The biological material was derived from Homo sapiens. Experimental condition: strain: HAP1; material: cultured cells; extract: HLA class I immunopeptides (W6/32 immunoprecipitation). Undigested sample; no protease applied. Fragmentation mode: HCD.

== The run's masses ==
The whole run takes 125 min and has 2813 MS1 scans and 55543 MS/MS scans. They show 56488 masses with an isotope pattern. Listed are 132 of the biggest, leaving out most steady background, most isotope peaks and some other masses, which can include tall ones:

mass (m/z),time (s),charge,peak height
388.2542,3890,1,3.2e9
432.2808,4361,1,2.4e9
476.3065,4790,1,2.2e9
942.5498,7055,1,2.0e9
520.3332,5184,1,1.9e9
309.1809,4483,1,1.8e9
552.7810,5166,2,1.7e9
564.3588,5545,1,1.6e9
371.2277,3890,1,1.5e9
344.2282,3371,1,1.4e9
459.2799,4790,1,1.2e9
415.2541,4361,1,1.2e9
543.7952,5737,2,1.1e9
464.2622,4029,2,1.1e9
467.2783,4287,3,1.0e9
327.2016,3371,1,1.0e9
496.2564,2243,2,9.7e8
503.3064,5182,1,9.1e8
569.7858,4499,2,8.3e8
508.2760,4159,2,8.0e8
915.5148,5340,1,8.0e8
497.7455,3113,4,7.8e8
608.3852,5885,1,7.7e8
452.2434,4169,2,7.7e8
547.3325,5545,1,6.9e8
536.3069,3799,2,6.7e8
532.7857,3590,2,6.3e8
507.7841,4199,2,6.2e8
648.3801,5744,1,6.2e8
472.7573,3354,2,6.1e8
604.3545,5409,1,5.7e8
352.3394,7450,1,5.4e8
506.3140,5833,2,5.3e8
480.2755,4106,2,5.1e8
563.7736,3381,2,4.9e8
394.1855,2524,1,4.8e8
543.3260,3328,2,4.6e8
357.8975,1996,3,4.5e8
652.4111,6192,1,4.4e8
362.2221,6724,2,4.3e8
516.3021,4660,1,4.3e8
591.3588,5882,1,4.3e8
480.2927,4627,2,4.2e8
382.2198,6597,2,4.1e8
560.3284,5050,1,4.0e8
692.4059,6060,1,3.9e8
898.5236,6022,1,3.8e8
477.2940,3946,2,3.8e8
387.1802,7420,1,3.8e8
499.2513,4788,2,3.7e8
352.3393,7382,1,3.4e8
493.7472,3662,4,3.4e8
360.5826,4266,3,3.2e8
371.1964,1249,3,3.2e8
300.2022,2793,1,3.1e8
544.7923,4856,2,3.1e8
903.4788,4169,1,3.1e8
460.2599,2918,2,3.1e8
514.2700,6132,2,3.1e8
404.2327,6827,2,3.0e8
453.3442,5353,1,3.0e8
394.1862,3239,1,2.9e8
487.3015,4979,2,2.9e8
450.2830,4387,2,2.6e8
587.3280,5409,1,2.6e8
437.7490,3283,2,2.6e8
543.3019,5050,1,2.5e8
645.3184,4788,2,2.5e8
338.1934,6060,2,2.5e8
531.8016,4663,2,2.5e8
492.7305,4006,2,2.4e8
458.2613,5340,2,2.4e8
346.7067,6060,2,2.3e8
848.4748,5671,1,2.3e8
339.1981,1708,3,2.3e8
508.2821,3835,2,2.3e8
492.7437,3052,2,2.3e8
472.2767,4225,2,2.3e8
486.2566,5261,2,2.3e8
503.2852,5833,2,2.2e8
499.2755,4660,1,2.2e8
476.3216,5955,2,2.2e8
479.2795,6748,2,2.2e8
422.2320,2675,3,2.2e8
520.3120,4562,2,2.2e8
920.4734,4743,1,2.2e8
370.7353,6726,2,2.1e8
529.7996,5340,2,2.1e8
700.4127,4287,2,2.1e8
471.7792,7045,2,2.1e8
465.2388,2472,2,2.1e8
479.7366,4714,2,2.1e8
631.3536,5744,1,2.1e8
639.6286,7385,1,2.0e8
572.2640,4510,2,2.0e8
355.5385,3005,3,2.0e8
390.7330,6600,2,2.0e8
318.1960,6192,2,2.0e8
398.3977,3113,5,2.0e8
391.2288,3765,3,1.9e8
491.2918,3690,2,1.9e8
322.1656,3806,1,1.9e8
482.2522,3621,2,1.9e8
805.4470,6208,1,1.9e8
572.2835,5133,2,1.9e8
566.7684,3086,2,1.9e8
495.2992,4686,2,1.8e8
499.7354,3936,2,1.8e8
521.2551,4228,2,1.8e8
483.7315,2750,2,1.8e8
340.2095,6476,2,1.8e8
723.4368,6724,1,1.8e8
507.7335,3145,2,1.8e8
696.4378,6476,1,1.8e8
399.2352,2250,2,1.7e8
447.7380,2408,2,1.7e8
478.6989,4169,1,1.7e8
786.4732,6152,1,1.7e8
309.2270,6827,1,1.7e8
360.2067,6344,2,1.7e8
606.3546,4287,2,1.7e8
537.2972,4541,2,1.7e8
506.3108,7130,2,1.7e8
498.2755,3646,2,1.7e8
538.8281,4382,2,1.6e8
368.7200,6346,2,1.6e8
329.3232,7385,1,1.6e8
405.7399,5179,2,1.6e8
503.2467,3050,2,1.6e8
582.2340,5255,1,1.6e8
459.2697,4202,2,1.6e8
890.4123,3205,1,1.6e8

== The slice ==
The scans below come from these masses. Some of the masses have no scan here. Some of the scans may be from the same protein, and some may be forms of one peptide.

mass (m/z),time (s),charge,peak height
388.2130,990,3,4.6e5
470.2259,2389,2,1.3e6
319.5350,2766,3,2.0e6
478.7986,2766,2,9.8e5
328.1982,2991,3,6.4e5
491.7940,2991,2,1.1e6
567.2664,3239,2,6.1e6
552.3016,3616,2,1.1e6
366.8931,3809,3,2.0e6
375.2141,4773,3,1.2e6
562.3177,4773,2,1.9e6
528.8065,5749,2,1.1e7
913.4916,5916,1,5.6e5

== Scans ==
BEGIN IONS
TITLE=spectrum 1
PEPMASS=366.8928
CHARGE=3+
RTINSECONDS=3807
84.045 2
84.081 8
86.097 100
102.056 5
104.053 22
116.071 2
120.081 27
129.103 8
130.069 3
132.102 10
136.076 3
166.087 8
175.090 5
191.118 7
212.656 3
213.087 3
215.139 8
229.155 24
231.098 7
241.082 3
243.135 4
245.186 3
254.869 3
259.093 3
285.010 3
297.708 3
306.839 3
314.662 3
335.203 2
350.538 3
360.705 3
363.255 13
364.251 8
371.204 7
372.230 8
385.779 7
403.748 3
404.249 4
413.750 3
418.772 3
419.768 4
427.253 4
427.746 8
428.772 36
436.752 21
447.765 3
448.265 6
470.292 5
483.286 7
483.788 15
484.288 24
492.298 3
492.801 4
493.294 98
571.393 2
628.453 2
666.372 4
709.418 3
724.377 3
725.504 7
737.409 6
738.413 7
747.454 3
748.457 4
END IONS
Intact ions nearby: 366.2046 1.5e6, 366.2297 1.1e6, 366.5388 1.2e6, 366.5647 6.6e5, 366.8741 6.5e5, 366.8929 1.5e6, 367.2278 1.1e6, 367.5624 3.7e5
Sequence: LEERGRILL, 0.50; LEERGRILI, 0.50
From: Double C2-like domain-containing protein alpha (DOC2A, Q14183) (or a close relative)
Identified fragments under the best match:
ion	m/z
E-H2O immonium	84.045
L/I immonium	86.097
E immonium	102.056
y1	132.102
a2	215.139
internal EE-CO	231.098
internal EE-H2O	241.082
b2	243.135
y2	245.186
internal EE	259.093
y6^2+	364.251
b6^2+	371.204
y7-H2O^2+	419.768
b7^2+	427.746
y7^2+	428.772
b8^2+	484.288
y8^2+	493.294
y5	571.393
b6-NH3	724.377

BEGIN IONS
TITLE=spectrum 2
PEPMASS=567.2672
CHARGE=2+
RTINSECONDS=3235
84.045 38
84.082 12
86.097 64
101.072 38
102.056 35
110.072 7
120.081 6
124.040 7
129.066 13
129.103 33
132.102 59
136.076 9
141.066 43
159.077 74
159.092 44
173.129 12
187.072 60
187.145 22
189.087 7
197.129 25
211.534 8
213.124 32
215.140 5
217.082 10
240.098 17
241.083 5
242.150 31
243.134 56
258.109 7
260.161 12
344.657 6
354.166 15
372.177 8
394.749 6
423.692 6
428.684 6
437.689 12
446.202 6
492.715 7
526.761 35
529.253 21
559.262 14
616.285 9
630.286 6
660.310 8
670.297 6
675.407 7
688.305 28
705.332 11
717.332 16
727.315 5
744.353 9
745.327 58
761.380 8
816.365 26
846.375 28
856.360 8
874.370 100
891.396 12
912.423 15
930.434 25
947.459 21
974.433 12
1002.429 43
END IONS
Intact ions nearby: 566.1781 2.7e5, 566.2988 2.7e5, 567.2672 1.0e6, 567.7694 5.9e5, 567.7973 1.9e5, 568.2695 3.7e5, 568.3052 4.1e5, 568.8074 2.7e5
Sequence: GEWRSEEQL, 0.99
From: Protein O-mannosyl-transferase TMTC4 (TMTC4, Q5T4D3)
Identified fragments:
ion	m/z
E-H2O immonium	84.045
L/I immonium	86.097
Q immonium	101.072
E immonium	102.056
y1	132.102
a2	159.077
W immonium	159.092
b2	187.072
internal SE-CO	189.087
internal SE	217.082
internal EQ-H2O	240.098
y2-H2O	242.150
y2-NH3	243.134
internal EQ	258.109
y2	260.161
y3-NH3	372.177
b7-H2O^2+	428.684
b7^2+	437.689
b8-H2O^2+	492.715
b4	529.253
internal EWRS	559.262
b5	616.285
a6	717.332
b6-H2O	727.315
y6-NH3	744.353
b6	745.327
y6	761.380
a7	846.375
b7-H2O	856.360
b7	874.370
y7-NH3	930.434
y7	947.459
a8	974.433
b8	1002.429

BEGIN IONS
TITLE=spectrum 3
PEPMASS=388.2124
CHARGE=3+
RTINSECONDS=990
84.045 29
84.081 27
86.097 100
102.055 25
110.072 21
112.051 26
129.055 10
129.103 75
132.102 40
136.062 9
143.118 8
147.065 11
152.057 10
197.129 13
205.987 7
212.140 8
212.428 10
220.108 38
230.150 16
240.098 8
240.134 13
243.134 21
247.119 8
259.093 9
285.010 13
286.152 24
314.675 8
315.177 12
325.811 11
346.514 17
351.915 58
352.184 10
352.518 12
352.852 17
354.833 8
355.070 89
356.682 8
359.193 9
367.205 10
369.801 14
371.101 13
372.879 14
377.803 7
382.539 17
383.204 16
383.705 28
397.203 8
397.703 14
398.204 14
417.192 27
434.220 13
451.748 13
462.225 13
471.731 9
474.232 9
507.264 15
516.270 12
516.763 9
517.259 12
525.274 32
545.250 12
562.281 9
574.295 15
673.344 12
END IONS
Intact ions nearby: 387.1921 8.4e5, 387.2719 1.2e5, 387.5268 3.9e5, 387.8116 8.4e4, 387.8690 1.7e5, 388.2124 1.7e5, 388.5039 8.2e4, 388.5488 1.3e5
Sequence: REMQKTKEL, 0.99
From: Centromere protein R (ITGB3BP, Q13352)
Identified fragments:
ion	m/z
E-H2O immonium	84.045
K-NH3 immonium	84.081
L/I immonium	86.097
E immonium	102.055
y1	132.102
y2-H2O	243.134
b2	286.152
internal TKE	359.193
p-NH3^3+	382.539
b3	417.192
b7^2+	451.748
b8-H2O^2+	507.264
b8^2+	516.270
a4	517.259
b4	545.250
b5	673.344

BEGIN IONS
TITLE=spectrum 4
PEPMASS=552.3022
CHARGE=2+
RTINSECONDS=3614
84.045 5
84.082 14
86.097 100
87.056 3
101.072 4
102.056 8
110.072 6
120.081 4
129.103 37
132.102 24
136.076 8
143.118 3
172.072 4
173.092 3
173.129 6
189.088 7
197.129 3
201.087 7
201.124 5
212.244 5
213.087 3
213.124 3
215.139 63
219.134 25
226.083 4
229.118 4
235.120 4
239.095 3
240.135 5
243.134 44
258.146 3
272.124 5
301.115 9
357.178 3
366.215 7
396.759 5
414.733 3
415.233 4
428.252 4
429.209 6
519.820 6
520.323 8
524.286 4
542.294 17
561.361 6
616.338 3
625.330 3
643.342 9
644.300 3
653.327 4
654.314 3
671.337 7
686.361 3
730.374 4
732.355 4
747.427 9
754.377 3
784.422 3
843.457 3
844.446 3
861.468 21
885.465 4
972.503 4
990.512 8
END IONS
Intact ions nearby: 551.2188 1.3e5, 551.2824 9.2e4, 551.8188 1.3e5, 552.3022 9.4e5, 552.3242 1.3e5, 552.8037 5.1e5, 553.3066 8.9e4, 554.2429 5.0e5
Sequence: IENGEKITSL, 0.99
From: Nuclear pore glycoprotein p62 (NUP62, P37198)
Identified fragments:
ion	m/z
E-H2O immonium	84.045
K-NH3 immonium	84.082
L/I immonium	86.097
N immonium	87.056
E immonium	102.056
y1	132.102
internal NG	172.072
internal TS	189.088
y2-H2O	201.124
a2	215.139
y2	219.134
internal EK-H2O	240.135
b2	243.134
internal EK	258.146
internal ENG	301.115
b3	357.178
internal GEKI	428.252
internal NGEK	429.209
y5	561.361
a6	643.342
b6-H2O	653.327
b6-NH3	654.314
b6	671.337
y7	747.427
b7	784.422
y8-H2O	843.457
y8-NH3	844.446
y8	861.468
b8	885.465
b9	972.503
y9	990.512

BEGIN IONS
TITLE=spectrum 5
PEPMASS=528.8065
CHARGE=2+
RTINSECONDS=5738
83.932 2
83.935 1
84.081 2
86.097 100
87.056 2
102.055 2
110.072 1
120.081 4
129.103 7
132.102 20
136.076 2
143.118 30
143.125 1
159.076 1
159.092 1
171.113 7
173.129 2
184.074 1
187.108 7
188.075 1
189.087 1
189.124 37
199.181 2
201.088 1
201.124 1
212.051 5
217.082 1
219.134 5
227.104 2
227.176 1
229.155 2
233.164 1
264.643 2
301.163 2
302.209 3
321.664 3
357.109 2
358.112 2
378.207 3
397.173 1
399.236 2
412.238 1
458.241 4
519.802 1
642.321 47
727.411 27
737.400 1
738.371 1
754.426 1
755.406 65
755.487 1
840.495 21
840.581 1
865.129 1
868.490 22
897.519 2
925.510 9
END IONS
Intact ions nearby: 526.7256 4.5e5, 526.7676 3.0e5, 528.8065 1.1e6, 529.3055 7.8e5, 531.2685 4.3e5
Sequence: RELENLIGI, 0.99
From: Centromere protein R (ITGB3BP, Q13352)
Identified fragments:
ion	m/z
L/I immonium	86.097
N immonium	87.056
E immonium	102.055
y1	132.102
y2-H2O	171.113
y2	189.124
internal LI-CO	199.181
internal LI	227.176
b4^2+	264.643
y3	302.209
b5^2+	321.664
b6^2+	378.207
b3	399.236
p-H2O^2+	519.802
b5	642.321
a6	727.411
b6-H2O	737.400
b6	755.406
a7	840.495
b7	868.490
a8	897.519
b8	925.510

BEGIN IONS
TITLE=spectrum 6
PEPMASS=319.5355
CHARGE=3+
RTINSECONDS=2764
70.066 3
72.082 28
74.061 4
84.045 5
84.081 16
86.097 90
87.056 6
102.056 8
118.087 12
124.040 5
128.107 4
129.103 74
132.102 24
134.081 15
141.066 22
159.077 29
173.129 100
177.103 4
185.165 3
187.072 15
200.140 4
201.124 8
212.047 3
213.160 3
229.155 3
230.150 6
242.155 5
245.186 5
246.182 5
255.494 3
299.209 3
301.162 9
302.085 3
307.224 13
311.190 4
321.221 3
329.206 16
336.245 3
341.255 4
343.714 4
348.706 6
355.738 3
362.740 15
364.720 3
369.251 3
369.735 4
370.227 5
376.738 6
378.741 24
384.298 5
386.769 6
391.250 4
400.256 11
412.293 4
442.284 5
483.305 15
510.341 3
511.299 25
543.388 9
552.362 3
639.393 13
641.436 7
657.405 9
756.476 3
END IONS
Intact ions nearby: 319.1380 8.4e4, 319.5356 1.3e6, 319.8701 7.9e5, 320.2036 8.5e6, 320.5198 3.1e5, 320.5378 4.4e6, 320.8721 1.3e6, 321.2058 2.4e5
Sequence: SLSGRPLKV, 0.85; none of these, 0.15
From: Heterogeneous nuclear ribonucleoprotein M (HNRNPM, P52272)
Identified fragments:
ion	m/z
P immonium	70.066
V immonium	72.082
K-NH3 immonium	84.081
L/I immonium	86.097
y1	118.087
a2	173.129
b2	201.124
y2-NH3	229.155
y2	246.182
internal SGR	301.162
y3-H2O	341.255
y7-H2O^2+	369.735
y7-NH3^2+	370.227
y7^2+	378.741
y7	756.476

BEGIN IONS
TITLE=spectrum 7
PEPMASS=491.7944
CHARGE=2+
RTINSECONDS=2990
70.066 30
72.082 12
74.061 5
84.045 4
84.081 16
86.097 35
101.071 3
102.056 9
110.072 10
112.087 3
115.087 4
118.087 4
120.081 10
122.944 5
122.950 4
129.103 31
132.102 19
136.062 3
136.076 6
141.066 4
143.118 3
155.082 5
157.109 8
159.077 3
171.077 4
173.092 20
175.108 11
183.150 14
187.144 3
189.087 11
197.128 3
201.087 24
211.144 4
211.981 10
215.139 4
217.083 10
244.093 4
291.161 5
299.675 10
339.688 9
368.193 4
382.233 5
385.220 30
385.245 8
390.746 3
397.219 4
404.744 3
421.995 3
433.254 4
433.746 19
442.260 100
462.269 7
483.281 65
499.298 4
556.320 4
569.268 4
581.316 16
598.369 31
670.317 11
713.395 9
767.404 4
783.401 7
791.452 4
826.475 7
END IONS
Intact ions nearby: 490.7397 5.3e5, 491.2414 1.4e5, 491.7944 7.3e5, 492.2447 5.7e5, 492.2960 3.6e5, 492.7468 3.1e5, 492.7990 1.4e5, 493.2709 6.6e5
Sequence: RLDGRPIGV, 0.99
From: Immunoglobulin superfamily DCC subclass member 3 (IGDCC3, Q8IVU1)
Identified fragments:
ion	m/z
P immonium	70.066
V immonium	72.082
L/I immonium	86.097
R-NH3 immonium	112.087
y1	118.087
y2	175.108
b5-NH3^2+	291.161
b5^2+	299.675
b6-NH3^2+	339.688
b3-NH3	368.193
b3	385.220
y4	385.245
b7^2+	404.744
b8^2+	433.254
p-NH3^2+	483.281
b5-NH3	581.316
y6	598.369
y7	713.395
b7-NH3	791.452
y8	826.475
Looks chimeric with: AELTGDHQL (2+), giving y1 132.102, b2 201.087, y3 397.219, y5 569.268, y6 670.317, y7 783.401

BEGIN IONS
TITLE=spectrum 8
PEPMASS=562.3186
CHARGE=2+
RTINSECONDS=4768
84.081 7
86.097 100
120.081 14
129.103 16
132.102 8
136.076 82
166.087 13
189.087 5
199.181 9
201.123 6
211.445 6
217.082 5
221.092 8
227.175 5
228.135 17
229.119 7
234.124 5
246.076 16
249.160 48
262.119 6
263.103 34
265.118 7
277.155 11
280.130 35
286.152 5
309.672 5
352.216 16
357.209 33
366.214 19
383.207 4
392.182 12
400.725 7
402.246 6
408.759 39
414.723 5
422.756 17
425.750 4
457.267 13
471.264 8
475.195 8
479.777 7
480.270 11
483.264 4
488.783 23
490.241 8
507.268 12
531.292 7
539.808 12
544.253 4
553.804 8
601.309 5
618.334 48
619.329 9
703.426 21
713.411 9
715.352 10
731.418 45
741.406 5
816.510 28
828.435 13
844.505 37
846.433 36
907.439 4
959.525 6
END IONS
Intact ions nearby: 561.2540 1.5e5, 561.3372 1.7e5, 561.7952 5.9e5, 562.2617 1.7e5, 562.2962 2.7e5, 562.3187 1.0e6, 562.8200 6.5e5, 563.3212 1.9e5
Sequence: REFGKIINF, 0.99
From: Intermembrane lipid transfer protein VPS13A (VPS13A, Q96RL7)
Identified fragments:
ion	m/z
K-NH3 immonium	84.081
L/I immonium	86.097
F immonium	120.081
y1	166.087
internal II-CO	199.181
internal II	227.175
internal IN	228.135
y2-H2O	262.119
y2-NH3	263.103
y2	280.130
b2	286.152
b5^2+	309.672
b6-H2O^2+	357.209
b6^2+	366.214
b7^2+	422.756
b8-NH3^2+	471.264
b8^2+	479.777
b4	490.241
p-NH3^2+	553.804
b5-NH3	601.309
b5	618.334
a6	703.426
b6-H2O	713.411
b6	731.418
a7	816.510
b7	844.505

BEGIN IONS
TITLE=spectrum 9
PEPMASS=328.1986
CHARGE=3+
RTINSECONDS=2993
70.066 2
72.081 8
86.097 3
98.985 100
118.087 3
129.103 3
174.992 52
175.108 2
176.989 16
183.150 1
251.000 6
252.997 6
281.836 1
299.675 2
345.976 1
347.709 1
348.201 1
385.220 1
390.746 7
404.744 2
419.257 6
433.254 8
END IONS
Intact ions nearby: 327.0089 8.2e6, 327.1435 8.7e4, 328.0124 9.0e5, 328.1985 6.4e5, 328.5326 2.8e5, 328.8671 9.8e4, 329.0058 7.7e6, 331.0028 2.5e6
The same neutral mass as scan 7, in a different charge state and at about the same time. Shared peaks include scan 7's b3, b5^2+, b7^2+, b8^2+, y1 and y2.
Sequence: RLDGRPIGV, 0.85; ADRRVPIGV, 0.05
From: Immunoglobulin superfamily DCC subclass member 3 (IGDCC3, Q8IVU1)
Identified fragments under the best match:
ion	m/z
P immonium	70.066
V immonium	72.081
L/I immonium	86.097
y1	118.087
y2	175.108
b5^2+	299.675
b6^2+	348.201
b3	385.220
b7^2+	404.744
b8^2+	433.254

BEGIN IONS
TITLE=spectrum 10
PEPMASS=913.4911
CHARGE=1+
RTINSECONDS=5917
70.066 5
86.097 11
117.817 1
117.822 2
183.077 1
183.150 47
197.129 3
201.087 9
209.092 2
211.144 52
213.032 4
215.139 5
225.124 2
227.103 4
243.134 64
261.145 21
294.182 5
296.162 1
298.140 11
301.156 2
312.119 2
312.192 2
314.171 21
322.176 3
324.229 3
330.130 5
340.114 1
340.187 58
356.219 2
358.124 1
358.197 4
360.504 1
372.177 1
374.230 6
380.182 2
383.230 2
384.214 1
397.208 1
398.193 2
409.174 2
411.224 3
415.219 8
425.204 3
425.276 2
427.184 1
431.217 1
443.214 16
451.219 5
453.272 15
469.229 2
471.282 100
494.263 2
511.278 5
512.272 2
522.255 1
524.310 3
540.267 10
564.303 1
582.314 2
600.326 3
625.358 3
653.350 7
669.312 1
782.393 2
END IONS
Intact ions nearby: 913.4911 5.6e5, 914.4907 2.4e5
Sequence: IEAEPLEI, 0.55; LEAEPIEL, 0.40
From: Intermembrane lipid transfer protein VPS13A (VPS13A, Q96RL7) (or a close relative)
Identified fragments under the best match:
ion	m/z
P immonium	70.066
L/I immonium	86.097
internal EA-H2O	183.077
internal PL-CO	183.150
internal EA	201.087
internal EP-H2O	209.092
internal PL	211.144
a2	215.139
internal EP	227.103
b2	243.134
y2	261.145
internal AEP	298.140
internal EAE-H2O	312.119
b3	314.171
internal EPL-H2O	322.176
internal EAE	330.130
internal EPL	340.187
y3-H2O	356.219
y3	374.230
internal AEPL	411.224
a4	415.219
b4-H2O	425.204
internal EAEP	427.184
b4	443.214
y4-H2O	453.272
internal EPLE	469.229
y4	471.282
a5	512.272
b5-H2O	522.255
b5	540.267
y5-H2O	582.314
y5	600.326
a6	625.358
b6	653.350
b7	782.393

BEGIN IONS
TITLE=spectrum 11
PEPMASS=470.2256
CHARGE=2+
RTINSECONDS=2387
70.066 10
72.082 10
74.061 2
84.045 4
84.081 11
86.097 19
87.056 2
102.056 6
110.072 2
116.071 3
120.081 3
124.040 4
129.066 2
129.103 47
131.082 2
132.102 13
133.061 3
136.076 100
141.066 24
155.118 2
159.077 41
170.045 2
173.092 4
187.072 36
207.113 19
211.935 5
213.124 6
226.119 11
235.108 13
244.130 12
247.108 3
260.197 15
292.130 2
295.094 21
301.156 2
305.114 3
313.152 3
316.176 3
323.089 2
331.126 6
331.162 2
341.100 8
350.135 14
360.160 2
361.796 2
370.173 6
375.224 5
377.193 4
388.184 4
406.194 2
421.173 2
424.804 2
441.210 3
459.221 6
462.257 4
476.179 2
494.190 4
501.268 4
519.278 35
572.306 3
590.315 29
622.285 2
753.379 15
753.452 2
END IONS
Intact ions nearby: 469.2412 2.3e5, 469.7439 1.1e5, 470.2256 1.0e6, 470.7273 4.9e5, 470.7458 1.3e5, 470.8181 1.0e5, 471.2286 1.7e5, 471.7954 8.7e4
Sequence: GEYAGSDKL, 0.99
From: DENN domain-containing protein 1A (DENND1A, Q8TEH3)
Identified fragments:
ion	m/z
E-H2O immonium	84.045
K-NH3 immonium	84.081
L/I immonium	86.097
E immonium	102.056
internal AG	129.066
y1	132.102
Y immonium	136.076
a2	159.077
b2	187.072
internal YA-CO	207.113
internal YA	235.108
internal DK	244.130
y2	260.197
internal YAG	292.130
internal SDK-H2O	313.152
internal AGSD	331.126
internal SDK	331.162
b3	350.135
y3	375.224
y7^2+	377.193
internal GSDK	388.184
b4	421.173
y4	462.257
y5-H2O	501.268
y5	519.278
y6-H2O	572.306
y6	590.315
y7	753.379

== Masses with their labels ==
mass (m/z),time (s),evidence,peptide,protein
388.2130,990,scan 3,REMQKTKEL,ITGB3BP
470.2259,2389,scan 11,GEYAGSDKL,DENND1A
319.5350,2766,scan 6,SLSGRPLKV,HNRNPM
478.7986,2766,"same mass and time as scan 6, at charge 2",SLSGRPLKV,HNRNPM
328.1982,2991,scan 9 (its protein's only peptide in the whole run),RLDGRPIGV,IGDCC3 (rests on one peptide)
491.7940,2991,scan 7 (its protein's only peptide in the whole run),RLDGRPIGV,IGDCC3 (rests on one peptide)
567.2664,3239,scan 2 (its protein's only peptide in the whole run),GEWRSEEQL,TMTC4 (rests on one peptide)
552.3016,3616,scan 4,IENGEKITSL,NUP62
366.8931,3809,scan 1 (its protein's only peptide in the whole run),LEERGRILL (I or L uncertain),DOC2A (or a close relative) (rests on one peptide)
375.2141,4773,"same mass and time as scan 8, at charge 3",REFGKIINF,VPS13A
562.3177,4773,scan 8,REFGKIINF,VPS13A
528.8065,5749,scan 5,RELENLIGI,ITGB3BP
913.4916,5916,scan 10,IEAEPLEI (I or L uncertain),VPS13A (or a close relative)

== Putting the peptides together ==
- Scans 3 and 5: 2 peptides of Centromere protein R (ITGB3BP, Q13352). These scans cover residues 117-125 and 134-142 of its 177 residues.
- Scans 8 and 10: 2 peptides of Intermembrane lipid transfer protein VPS13A (VPS13A, Q96RL7). These scans cover residues 584-591 and 3143-3151 of its 3174 residues. 1 of the peptides could also come from a close relative.